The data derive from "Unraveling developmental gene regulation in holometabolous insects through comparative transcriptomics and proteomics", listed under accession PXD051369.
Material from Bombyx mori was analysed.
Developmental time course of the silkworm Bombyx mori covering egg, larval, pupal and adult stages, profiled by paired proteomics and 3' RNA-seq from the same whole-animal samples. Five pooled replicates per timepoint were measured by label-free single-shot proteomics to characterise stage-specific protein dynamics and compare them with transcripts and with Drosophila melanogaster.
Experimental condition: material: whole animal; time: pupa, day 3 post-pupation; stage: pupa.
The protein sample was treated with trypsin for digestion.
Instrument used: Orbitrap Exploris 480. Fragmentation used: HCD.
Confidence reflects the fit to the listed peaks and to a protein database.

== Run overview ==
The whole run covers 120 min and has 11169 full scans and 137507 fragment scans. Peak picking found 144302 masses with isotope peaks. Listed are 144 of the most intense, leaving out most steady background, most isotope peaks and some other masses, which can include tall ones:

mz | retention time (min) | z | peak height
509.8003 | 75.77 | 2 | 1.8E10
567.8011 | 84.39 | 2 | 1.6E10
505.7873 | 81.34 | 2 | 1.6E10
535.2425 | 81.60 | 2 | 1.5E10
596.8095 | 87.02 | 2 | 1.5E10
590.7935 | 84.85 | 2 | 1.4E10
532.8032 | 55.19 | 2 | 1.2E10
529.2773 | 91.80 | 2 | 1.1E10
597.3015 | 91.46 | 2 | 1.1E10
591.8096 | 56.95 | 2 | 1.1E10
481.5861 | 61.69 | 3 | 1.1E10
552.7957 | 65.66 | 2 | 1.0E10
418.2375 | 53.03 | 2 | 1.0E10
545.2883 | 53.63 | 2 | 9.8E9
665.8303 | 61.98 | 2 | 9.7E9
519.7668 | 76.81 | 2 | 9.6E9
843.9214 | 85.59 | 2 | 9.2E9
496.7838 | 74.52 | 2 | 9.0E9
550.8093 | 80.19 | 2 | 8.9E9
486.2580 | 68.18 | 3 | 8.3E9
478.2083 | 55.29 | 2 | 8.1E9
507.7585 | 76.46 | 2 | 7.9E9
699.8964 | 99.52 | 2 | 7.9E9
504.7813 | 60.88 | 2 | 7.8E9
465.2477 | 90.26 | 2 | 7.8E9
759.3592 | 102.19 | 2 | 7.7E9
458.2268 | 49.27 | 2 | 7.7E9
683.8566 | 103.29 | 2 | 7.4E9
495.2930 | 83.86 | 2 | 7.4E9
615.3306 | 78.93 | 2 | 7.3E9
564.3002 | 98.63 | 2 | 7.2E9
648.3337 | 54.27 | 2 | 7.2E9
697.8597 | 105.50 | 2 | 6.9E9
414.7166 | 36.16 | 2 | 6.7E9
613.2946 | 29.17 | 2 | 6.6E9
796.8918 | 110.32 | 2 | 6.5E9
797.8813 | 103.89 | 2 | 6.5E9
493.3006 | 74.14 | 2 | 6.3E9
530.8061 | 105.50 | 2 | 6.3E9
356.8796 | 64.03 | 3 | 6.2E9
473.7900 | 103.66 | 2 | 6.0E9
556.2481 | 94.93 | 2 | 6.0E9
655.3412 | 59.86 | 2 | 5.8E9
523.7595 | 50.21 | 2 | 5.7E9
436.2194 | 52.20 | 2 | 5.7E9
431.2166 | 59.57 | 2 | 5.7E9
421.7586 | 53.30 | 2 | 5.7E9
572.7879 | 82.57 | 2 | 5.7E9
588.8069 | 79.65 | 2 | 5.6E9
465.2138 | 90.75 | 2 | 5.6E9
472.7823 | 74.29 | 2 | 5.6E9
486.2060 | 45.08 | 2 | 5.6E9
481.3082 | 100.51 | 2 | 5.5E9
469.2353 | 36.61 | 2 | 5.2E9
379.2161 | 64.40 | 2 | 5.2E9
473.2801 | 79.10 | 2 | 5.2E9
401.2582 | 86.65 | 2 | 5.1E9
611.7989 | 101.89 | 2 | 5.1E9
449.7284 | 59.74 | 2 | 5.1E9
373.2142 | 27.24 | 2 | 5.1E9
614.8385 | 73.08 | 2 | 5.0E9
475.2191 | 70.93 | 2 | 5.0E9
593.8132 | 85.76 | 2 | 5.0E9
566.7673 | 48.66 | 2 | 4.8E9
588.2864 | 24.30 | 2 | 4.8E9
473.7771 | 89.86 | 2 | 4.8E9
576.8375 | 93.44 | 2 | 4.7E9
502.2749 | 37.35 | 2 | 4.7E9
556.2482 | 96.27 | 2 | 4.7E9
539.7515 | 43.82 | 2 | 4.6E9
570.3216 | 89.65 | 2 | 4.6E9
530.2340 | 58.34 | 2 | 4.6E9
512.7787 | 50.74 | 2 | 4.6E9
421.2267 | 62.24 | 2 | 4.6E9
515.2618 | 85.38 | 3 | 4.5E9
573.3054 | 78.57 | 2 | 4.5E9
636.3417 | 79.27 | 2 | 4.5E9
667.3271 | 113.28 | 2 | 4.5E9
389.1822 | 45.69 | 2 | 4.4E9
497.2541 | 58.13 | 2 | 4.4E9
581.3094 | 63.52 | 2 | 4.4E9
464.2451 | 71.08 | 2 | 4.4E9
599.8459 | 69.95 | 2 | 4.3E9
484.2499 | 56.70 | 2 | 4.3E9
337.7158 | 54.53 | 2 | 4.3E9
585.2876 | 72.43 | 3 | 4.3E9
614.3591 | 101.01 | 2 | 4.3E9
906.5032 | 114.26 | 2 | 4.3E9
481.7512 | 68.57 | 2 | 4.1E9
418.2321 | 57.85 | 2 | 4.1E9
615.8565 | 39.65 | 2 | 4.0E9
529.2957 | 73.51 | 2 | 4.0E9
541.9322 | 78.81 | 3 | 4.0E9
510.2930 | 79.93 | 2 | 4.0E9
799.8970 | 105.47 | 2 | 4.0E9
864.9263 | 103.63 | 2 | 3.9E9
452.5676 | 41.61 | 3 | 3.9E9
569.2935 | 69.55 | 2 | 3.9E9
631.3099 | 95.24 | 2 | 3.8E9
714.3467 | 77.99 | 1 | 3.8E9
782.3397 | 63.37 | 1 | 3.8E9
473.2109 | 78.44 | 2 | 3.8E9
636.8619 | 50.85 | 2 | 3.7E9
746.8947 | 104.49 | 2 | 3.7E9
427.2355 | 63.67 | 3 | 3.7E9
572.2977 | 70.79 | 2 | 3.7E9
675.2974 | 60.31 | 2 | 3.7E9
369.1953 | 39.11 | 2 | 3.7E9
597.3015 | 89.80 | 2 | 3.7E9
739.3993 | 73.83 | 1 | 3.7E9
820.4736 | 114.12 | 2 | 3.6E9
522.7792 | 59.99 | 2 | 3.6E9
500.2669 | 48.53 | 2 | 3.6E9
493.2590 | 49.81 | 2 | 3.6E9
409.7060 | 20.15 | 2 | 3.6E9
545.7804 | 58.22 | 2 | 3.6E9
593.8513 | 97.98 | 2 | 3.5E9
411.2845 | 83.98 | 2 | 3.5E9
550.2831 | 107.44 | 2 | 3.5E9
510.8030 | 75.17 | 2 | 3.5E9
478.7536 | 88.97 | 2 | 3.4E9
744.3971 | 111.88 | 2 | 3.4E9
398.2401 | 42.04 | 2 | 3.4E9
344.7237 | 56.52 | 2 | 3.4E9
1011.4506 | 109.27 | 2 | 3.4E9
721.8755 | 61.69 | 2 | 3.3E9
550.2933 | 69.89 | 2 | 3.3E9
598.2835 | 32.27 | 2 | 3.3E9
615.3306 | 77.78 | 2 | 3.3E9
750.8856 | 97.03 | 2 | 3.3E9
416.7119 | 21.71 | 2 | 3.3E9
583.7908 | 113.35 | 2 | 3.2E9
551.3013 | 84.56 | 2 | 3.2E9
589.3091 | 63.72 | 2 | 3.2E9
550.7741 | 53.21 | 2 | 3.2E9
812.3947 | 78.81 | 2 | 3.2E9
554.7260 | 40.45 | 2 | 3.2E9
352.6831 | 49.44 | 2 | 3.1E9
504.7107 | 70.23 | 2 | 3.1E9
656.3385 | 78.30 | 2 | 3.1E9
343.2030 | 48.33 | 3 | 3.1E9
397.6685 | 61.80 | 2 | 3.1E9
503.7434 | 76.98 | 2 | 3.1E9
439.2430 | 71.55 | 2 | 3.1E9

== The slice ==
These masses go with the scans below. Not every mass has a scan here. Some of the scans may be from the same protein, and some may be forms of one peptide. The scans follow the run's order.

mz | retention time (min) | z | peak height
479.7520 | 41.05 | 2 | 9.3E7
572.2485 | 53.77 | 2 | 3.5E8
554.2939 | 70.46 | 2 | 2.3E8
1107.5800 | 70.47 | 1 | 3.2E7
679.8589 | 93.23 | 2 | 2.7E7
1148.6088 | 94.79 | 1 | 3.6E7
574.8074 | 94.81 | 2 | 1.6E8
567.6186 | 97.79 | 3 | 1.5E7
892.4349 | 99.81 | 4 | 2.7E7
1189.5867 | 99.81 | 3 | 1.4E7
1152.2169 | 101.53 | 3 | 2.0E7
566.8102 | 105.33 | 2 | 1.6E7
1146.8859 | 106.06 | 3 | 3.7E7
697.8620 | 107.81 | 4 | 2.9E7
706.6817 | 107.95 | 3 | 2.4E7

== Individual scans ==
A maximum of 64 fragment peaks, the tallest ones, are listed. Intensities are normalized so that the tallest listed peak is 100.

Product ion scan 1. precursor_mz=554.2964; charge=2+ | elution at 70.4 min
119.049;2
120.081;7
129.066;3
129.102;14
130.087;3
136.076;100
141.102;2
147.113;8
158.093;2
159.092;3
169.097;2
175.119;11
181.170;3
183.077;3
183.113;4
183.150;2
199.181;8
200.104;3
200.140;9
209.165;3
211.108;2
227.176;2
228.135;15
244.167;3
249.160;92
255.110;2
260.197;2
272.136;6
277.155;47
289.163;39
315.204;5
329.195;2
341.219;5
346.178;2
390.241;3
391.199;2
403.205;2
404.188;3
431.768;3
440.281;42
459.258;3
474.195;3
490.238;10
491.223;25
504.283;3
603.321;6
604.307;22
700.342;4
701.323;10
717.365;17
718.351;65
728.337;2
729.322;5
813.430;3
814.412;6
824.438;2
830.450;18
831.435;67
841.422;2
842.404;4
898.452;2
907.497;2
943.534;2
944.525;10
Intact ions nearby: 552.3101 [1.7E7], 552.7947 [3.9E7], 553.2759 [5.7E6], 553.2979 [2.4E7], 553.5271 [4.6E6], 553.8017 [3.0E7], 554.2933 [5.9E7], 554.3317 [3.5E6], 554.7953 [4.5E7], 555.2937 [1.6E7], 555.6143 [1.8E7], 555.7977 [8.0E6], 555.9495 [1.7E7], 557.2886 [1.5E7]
Interpreted peaks:
136.076	imm Y
249.160	a2
831.435	y7
718.351	y6
277.155	b2
289.163	y2
491.223	y4
604.307	y5
228.135	IN internal
175.119	y1
701.323	y6-NH3
944.525	y8
200.140	IN-CO internal
199.181	LI-CO internal
272.136	y2-NH3
814.412	y7-NH3
341.219	LIN internal
700.342	y6-H2O
404.188	y3
474.195	y4-NH3
390.241	b3
504.283	b4
813.430	y7-H2O
227.176	LI internal
158.093	y1-NH3
Candidate peptides:
  YLINISN(+0.98)NR | 0.99

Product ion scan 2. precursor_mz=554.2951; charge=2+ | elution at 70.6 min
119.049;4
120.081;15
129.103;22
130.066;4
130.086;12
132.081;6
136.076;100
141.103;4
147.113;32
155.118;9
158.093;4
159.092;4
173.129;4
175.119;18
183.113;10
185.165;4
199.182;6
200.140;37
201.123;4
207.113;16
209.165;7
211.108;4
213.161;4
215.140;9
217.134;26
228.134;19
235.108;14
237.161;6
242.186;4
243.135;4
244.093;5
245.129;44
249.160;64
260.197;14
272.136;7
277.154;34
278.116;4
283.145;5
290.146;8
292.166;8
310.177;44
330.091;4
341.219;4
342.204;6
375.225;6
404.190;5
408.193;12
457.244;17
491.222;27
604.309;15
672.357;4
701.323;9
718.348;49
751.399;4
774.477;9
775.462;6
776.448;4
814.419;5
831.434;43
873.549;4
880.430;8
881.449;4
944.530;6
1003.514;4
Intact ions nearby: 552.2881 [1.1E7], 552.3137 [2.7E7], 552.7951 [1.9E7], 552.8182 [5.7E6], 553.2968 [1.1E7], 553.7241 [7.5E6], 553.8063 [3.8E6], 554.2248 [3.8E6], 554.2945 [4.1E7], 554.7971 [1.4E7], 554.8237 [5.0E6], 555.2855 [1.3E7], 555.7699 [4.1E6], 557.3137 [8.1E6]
The same precursor as scan 1 and at about the same time. A modification may sit on another residue here, which would move the fragments between the two sites. The peaks in common include scan 1's b2, y1, y3, y4, y5, y6 and y7.
Interpreted peaks:
136.076	imm Y
249.160	a2
718.348	y6
831.434	y7
200.140	IN-CO internal
277.154	b2
491.222	y4
228.134	IN internal
175.119	y1
604.309	y5
183.113	IS-H2O internal
701.323	y6-NH3
290.146	y2
272.136	y2-H2O
404.190	y3
201.123	IS internal
158.093	y1-NH3
341.219	LIN internal
173.129	IS-CO internal
Candidate peptides:
  YLINISNN(+0.98)R | 0.85
  YLINISN(+0.98)NR | 0.15

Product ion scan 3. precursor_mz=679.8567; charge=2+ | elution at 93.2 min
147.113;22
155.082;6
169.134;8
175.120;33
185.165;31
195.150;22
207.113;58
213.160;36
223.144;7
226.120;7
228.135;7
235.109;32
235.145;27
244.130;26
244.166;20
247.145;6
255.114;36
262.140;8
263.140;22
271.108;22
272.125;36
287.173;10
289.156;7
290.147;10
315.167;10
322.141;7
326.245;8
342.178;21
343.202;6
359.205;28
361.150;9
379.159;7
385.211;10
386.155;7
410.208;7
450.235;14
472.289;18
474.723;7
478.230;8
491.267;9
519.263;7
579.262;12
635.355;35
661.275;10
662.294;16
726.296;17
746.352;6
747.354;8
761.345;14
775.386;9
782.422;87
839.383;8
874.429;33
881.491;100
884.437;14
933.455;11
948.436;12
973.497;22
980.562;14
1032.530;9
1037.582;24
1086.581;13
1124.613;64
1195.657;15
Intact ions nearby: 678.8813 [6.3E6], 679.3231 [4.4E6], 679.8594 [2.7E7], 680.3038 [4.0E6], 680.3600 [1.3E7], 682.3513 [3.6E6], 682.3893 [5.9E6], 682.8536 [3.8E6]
Interpreted peaks:
881.491	y7
782.422	y6
1124.613	y10
207.113	a2
635.355	y5
175.120	y1
235.109	b2
359.205	y3
244.130	SGV internal
1037.582	y9
342.178	y3-NH3
472.289	y4
1195.657	y11
450.235	a5
980.562	y8
315.167	ASGV internal
361.150	b4-H2O
478.230	b5
379.159	b4
226.120	SGV-H2O internal
410.208	VFY internal
322.141	b3
247.145	VF internal
Candidate peptides:
  YASGVVFYLPSR | 0.99

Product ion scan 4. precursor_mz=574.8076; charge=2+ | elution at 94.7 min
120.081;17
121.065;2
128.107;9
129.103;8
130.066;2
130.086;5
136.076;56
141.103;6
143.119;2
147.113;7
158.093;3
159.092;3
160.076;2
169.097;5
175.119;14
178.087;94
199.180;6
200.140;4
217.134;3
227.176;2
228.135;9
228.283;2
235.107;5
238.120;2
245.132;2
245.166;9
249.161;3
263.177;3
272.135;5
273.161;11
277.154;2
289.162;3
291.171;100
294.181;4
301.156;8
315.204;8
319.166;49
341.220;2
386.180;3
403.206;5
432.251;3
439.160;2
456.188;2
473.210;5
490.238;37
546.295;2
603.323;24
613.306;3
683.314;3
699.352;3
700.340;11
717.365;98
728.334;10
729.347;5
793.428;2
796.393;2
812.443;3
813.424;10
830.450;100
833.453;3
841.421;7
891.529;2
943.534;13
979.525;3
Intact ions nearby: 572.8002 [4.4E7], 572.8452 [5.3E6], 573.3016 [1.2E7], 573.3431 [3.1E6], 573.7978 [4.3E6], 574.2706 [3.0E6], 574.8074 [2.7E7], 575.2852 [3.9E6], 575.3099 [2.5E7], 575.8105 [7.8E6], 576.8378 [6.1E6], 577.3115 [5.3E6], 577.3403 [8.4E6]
Interpreted peaks:
830.450	y7
291.171	a2
717.365	y6
178.087	a1
136.076	imm Y
319.166	b2
490.238	y4
603.323	y5
175.119	y1
943.534	y8
700.340	y6-NH3
813.424	y7-NH3
228.135	IN internal
301.156	b2-H2O
199.180	LI-CO internal
272.135	y2-NH3
403.206	y3
473.210	y4-NH3
200.140	IN-CO internal
432.251	b3
812.443	y7-H2O
158.093	y1-NH3
289.162	y2
386.180	y3-NH3
699.352	y6-H2O
227.176	LI internal
341.220	LIN internal
546.295	b4
Candidate peptides:
  (+42.01)-YLINISNNR | 0.85

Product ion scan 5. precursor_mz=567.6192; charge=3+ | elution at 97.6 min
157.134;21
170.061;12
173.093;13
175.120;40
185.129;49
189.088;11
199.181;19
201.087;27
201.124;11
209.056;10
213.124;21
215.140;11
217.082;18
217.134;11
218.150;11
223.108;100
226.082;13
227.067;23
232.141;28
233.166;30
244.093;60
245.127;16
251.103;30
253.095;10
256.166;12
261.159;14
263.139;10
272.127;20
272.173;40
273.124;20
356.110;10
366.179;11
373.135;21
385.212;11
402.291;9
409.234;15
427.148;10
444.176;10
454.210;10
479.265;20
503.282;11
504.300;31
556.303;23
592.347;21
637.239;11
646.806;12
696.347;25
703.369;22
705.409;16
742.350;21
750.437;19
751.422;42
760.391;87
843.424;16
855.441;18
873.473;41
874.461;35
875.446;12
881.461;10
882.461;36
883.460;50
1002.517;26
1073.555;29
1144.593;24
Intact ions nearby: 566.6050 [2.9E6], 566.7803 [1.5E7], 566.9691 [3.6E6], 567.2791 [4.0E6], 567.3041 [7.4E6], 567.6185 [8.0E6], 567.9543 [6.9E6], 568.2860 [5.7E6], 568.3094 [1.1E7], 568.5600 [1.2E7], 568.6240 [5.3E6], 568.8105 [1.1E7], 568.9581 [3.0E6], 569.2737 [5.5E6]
Interpreted peaks:
760.391	y6
244.093	b2
873.473	y7
175.120	y1
272.173	y2
1073.555	y9
1002.517	y8
1144.593	y10
556.303	y4
227.067	b2-NH3
703.369	y5
373.135	b3
272.127	AAE internal
409.234	y3
226.082	b2-H2O
256.166	AIA internal
385.212	EAIA internal
427.148	b4-NH3
356.110	b3-NH3
444.176	b4
Candidate peptides:
  N(+0.98)QEAIAAEIGFFHPR | 0.85
  NQ(+0.98)EAIAAEIGFFHPR | 0.10

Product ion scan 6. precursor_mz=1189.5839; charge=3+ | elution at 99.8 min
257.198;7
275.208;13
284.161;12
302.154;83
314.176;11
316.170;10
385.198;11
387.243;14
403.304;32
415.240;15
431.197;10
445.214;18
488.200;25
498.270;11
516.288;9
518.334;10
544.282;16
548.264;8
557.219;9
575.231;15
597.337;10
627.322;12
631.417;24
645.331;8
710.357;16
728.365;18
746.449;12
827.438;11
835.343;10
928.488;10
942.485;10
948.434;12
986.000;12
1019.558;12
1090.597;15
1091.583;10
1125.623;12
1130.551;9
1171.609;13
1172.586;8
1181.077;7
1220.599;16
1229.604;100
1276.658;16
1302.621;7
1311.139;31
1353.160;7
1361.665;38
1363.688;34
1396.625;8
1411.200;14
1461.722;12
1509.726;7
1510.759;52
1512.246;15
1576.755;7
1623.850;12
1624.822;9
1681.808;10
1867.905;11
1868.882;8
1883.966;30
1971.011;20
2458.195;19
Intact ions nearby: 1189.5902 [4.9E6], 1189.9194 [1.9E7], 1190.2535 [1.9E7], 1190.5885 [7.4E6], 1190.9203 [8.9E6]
Interpreted peaks:
1229.604	y22++
302.154	b3
1510.759	y13
1361.665	y24++
1363.688	y12
403.304	y3
1311.139	y23++
1883.966	y16
488.200	PTSSD internal
631.417	y5
1971.011	y17
2458.195	y22
445.214	MALE internal
728.365	b7-H2O
1220.599	y22-H2O++
1276.658	y11
544.282	b5
1090.597	y9
415.240	b4
1512.246	y27++
575.231	PTSSDS internal
387.243	a4
1411.200	y25++
275.208	y2
986.000	y17++
1623.850	y14
746.449	y6
1461.722	y26++
1019.558	y8
627.322	b6-H2O
827.438	b8-H2O
316.170	MAL internal
928.488	b9-H2O
942.485	y16++
518.334	y4
1130.551	y20++
1624.822	y29-NH3++
516.288	a5
645.331	b6
1181.077	y21++
1353.160	y24-NH3++
1302.621	y23-NH3++
257.198	y2-H2O
1576.755	y28++
Candidate peptides:
  VMALETTVTYPTSSDSPYIFSGEAC(+57.02)LDLDKKK | 0.99

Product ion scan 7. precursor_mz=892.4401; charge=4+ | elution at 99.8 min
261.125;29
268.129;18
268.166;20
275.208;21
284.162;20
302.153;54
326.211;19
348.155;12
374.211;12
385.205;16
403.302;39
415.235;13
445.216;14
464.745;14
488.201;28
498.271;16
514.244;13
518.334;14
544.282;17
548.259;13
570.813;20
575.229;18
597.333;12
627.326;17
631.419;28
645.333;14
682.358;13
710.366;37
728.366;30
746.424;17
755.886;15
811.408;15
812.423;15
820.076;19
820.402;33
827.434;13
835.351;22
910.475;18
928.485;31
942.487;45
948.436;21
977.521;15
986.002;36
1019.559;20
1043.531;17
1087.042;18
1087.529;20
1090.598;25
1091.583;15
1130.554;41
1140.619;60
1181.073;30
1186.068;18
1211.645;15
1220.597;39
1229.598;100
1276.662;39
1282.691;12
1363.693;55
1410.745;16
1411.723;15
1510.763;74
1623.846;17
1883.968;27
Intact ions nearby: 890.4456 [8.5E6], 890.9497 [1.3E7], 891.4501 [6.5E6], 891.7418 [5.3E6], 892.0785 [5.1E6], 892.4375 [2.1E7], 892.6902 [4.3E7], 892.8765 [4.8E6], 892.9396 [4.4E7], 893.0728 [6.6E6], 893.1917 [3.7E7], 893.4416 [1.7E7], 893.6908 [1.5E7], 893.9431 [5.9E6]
Same neutral mass as scan 6, in a different charge state and at about the same time. Recurring here: that scan's y13, y14, y16, y16++, y17++, y20++, y21++ and y22++.
Interpreted peaks:
1229.598	y22++
1510.763	y13
1363.693	y12
302.153	b3
942.487	y16++
1130.554	y20++
1220.597	y22-H2O++
1276.662	y11
403.302	y3
986.002	y17++
928.485	b9-H2O
728.366	b7-H2O
1181.073	y21++
261.125	YP internal
631.419	y5
488.201	PTSSD internal
1883.968	y16
1090.598	y9
275.208	y2
1019.559	y8
820.076	y22+++
1087.042	y19++
627.326	b6-H2O
1623.846	y14
544.282	b5
755.886	y13++
812.423	y14++
645.333	b6
518.334	y4
445.216	MALE internal
415.235	b4
827.434	b8-H2O
682.358	y12++
374.211	PYI internal
348.155	SPY internal
Candidate peptides:
  VMALETTVTYPTSSDSPYIFSGEAC(+57.02)LDLDKKK | 0.99

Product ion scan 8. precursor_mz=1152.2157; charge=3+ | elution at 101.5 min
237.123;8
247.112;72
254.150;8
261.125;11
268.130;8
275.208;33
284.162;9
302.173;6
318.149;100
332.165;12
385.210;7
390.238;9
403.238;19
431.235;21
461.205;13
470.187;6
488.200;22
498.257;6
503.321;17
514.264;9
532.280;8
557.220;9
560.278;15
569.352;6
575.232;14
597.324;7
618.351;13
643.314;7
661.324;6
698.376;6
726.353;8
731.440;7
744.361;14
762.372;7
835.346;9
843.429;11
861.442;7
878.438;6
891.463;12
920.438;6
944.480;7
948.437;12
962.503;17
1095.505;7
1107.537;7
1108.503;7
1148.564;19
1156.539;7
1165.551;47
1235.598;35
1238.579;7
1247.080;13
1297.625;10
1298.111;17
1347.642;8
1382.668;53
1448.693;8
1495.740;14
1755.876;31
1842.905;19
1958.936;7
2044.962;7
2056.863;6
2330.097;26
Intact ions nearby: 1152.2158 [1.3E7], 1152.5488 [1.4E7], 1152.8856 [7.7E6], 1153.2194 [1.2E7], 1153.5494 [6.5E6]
Interpreted peaks:
318.149	b3
247.112	b2
1382.668	y12
1165.551	y21++
1235.598	y11
275.208	y2
1755.876	y15
2330.097	y21
488.200	PTSSD internal
431.235	b4
403.238	a4
1148.564	y10
1842.905	y16
503.321	y4
560.278	b5
575.232	PTSSDS internal
744.361	b7-H2O
1495.740	y13
461.205	M(+15.99)ALE internal
618.351	y5
1247.080	y22++
891.463	y7
332.165	M(+15.99)AL internal
261.125	YP internal
843.429	b8-H2O
390.238	y3
284.162	TTV-H2O internal
532.280	a5
254.150	b3-CH4SO
643.314	b6-H2O
597.324	b6-CH4SO
2044.962	y18
1156.539	y21-H2O++
944.480	b9-H2O
1108.503	y20-NH3++
1107.537	b10-H2O
762.372	b7
1238.579	y22-NH3++
861.442	b8
731.440	y6
661.324	b6
878.438	y15++
698.376	b7-CH4SO
302.173	TTV internal
Candidate peptides:
  VM(+15.99)ALETTVTYPTSSDSPYIFSGEAC(+57.02)LDLDKK | 0.99

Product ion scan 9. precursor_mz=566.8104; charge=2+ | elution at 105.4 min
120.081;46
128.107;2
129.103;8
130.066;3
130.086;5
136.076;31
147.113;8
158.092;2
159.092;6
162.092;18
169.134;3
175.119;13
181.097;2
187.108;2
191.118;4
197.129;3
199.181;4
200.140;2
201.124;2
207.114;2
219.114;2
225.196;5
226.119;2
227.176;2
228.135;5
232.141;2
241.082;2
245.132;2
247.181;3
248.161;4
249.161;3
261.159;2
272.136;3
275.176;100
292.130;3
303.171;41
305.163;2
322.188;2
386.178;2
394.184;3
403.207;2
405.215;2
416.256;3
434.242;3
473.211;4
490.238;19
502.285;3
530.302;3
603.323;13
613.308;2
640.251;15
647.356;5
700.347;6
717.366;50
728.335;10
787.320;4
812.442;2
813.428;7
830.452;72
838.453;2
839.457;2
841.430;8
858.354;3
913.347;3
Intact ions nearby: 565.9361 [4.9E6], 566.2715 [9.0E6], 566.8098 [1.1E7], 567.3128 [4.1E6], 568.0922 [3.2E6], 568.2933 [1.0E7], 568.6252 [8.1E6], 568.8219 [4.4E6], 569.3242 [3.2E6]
Compared with scan 4, the neutral mass is about 15.99 Da lighter. Recurring here: that scan's y1, y3, y4, y5, y6 and y7. Shifted by that mass: that scan's b2 to 303.171, b3 to 416.256, b4 to 530.302.
Interpreted peaks:
275.176	a2
830.452	y7
717.366	y6
303.171	b2
136.076	imm Y
490.238	y4
162.092	a1
175.119	y1
603.323	y5
813.428	y7-NH3
228.135	IN internal
473.211	y4-NH3
199.181	LI-CO internal
416.256	b3
272.136	y2-NH3
530.302	b4
200.140	IN-CO internal
158.092	y1-NH3
812.442	y7-H2O
386.178	y3-NH3
403.207	y3
201.124	IS internal
227.176	LI internal
Candidate peptides:
  (+26.02)-YLINISNNR | 0.85

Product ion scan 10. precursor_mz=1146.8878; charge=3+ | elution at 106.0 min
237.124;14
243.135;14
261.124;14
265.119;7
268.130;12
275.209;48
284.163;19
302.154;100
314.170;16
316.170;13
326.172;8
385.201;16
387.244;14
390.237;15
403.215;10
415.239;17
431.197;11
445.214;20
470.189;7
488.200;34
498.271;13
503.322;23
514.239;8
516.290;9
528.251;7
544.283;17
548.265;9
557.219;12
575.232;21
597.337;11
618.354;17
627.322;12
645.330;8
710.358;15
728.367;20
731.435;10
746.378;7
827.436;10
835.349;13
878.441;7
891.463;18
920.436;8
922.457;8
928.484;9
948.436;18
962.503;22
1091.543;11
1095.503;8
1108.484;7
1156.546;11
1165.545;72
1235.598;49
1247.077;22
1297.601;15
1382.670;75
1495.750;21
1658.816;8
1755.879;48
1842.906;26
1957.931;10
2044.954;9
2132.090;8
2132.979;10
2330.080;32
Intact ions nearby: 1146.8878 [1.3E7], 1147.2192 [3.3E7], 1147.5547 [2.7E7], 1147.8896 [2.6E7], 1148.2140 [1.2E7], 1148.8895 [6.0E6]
Against scan 8, the neutral mass is about 15.98 Da lighter. Recurring here: that scan's y13, y15, y15++, y16, y18, y21, y21++ and y22++. Shifted by that mass: that scan's b5 to 544.283, b6 to 645.330, b7 to 746.378.
Interpreted peaks:
302.154	b3
1382.670	y12
1165.545	y21++
1235.598	y11
275.209	y2
1755.879	y15
488.200	PTSSD internal
2330.080	y21
1842.906	y16
503.322	y4
962.503	y8
1247.077	y22++
575.232	PTSSDS internal
1495.750	y13
728.367	b7-H2O
445.214	MALE internal
891.463	y7
415.239	b4
618.354	y5
544.283	b5
314.170	ALE internal
390.237	y3
1297.601	y23++
237.124	TY-CO internal
261.124	YP internal
387.244	a4
243.135	LE internal
316.170	MAL internal
627.322	b6-H2O
1091.543	y9
1156.546	y21-H2O++
827.436	b8-H2O
731.435	y6
1957.931	y17
516.290	a5
2044.954	y18
928.484	b9-H2O
645.330	b6
1658.816	y14
265.119	TY internal
746.378	b7
878.441	y15++
Candidate peptides:
  VMALETTVTYPTSSDSPYIFSGEAC(+57.02)LDLDKK | 0.99

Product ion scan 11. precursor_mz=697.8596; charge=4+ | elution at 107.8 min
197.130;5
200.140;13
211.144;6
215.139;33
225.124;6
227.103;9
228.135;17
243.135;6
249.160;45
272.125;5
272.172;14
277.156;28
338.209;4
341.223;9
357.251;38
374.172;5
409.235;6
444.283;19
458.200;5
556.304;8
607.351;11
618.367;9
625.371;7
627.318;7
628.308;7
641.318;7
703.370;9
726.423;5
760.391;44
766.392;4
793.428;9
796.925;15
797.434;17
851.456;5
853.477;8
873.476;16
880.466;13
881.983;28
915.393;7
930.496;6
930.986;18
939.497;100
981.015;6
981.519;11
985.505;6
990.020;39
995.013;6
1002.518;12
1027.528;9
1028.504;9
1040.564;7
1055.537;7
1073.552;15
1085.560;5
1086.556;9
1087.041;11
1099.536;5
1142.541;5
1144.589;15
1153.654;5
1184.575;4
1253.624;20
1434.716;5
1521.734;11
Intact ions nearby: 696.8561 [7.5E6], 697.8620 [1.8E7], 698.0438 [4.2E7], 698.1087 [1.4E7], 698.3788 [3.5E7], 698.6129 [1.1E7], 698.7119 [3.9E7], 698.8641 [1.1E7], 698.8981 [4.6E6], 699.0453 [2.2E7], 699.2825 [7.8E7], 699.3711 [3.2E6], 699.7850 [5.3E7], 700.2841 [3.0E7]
Interpreted peaks:
249.160	a2
760.391	y6
277.156	b2
873.476	y7
1073.552	y9
1144.589	y10
272.172	y2
1002.518	y8
703.370	y5
556.304	y4
1055.537	y9-H2O
985.505	y17++
409.235	y3
272.125	AAE internal
Candidate peptides:
  YLIN(+0.98)ISNNRNQEAIAAEIGFFHPR | 0.40
  YLINISN(+0.98)NRNQEAIAAEIGFFHPR | 0.40
  YLINISNNRN(+0.98)QEAIAAEIGFFHPR | 0.05
  YLINISNN(+0.98)RNQEAIAAEIGFFHPR | 0.05

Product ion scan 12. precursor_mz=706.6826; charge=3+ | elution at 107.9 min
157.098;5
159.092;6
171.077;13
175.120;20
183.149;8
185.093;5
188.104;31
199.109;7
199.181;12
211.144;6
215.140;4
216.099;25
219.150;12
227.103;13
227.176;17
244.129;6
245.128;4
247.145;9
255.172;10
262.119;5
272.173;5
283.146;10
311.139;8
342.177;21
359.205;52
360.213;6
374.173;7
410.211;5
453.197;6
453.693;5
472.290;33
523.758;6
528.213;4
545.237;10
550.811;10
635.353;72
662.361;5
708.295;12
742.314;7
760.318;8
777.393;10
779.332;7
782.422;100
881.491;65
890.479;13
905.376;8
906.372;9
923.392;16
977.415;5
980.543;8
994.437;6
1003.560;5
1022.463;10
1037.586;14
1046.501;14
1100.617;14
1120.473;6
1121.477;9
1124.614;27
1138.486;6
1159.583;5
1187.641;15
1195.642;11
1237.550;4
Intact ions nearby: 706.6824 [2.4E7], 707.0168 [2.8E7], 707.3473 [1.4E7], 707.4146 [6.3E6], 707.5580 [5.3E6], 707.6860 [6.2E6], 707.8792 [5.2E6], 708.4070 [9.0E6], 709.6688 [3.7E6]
Against scan 3, the neutral mass is about 759.33 Da heavier. Recurring here: scan 3's y3, y4, y5, y6, y7, y9, y10 and y11. Moved by the same mass: that scan's b2 to 994.437 (b9 here), b4 to 1138.486 (b11 here), b5 to 1237.550 (b12 here).
Interpreted peaks:
782.422	y6
635.353	y5
881.491	y7
359.205	y3
472.290	y4
188.104	a2
1124.614	y10
216.099	b2
342.177	y3-NH3
175.120	y1
923.392	b8
1037.586	y9
227.103	PE internal
219.150	VF-CO internal
1195.642	y11
283.146	FY-CO internal
545.237	PEFGN internal
906.372	b8-NH3
247.145	VF internal
905.376	b8-H2O
183.149	LP-CO internal
311.139	FY internal
199.109	TP internal
374.173	PEF internal
742.314	b7-H2O
211.144	LP internal
1138.486	b11
994.437	b9
244.129	SGV internal
1120.473	b11-H2O
157.098	GV internal
185.093	PS internal
410.211	VFY internal
245.128	y2-NH3
1237.550	b12
Candidate peptides:
  NTPEFGNYASGVVFYLPSR | 0.99

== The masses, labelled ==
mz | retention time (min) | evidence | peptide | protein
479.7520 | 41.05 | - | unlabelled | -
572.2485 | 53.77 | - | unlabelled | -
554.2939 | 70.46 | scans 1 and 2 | YLINISN(+0.98)NR | Apolipophorins (A0A8R2AHC4)
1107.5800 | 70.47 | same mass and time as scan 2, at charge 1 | YLINISNN(+0.98)R (site uncertain) | Apolipophorins (A0A8R2AHC4)
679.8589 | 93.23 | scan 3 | YASGVVFYLPSR | Apolipophorins (A0A8R2AHC4)
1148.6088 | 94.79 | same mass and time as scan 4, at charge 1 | (+42.01)-YLINISNNR | Apolipophorins (A0A8R2AHC4)
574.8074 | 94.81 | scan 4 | (+42.01)-YLINISNNR | Apolipophorins (A0A8R2AHC4)
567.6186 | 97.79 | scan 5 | N(+0.98)QEAIAAEIGFFHPR (site uncertain) | Apolipophorins (A0A8R2AHC4)
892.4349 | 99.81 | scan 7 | VMALETTVTYPTSSDSPYIFSGEAC(+57.02)LDLDKKK | Apolipophorins (A0A8R2AHC4)
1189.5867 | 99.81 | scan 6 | VMALETTVTYPTSSDSPYIFSGEAC(+57.02)LDLDKKK | Apolipophorins (A0A8R2AHC4)
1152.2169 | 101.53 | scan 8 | VM(+15.99)ALETTVTYPTSSDSPYIFSGEAC(+57.02)LDLDKK | Apolipophorins (A0A8R2AHC4)
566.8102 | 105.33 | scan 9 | (+26.02)-YLINISNNR | Apolipophorins (A0A8R2AHC4)
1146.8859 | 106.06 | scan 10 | VMALETTVTYPTSSDSPYIFSGEAC(+57.02)LDLDKK | Apolipophorins (A0A8R2AHC4)
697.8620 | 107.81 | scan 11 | YLIN(+0.98)ISNNRNQEAIAAEIGFFHPR (site uncertain) | Apolipophorins (A0A8R2AHC4)
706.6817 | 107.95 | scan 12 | NTPEFGNYASGVVFYLPSR | Apolipophorins (A0A8R2AHC4)

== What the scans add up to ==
- Scans 1, 2, 3, 4, 5, 6, 7, 8, 9, 10, 11 and 12: 7 peptides of Apolipophorins (A0A8R2AHC4). These scans cover residues 2135-2185 and 2194-2217 of its 3317 residues.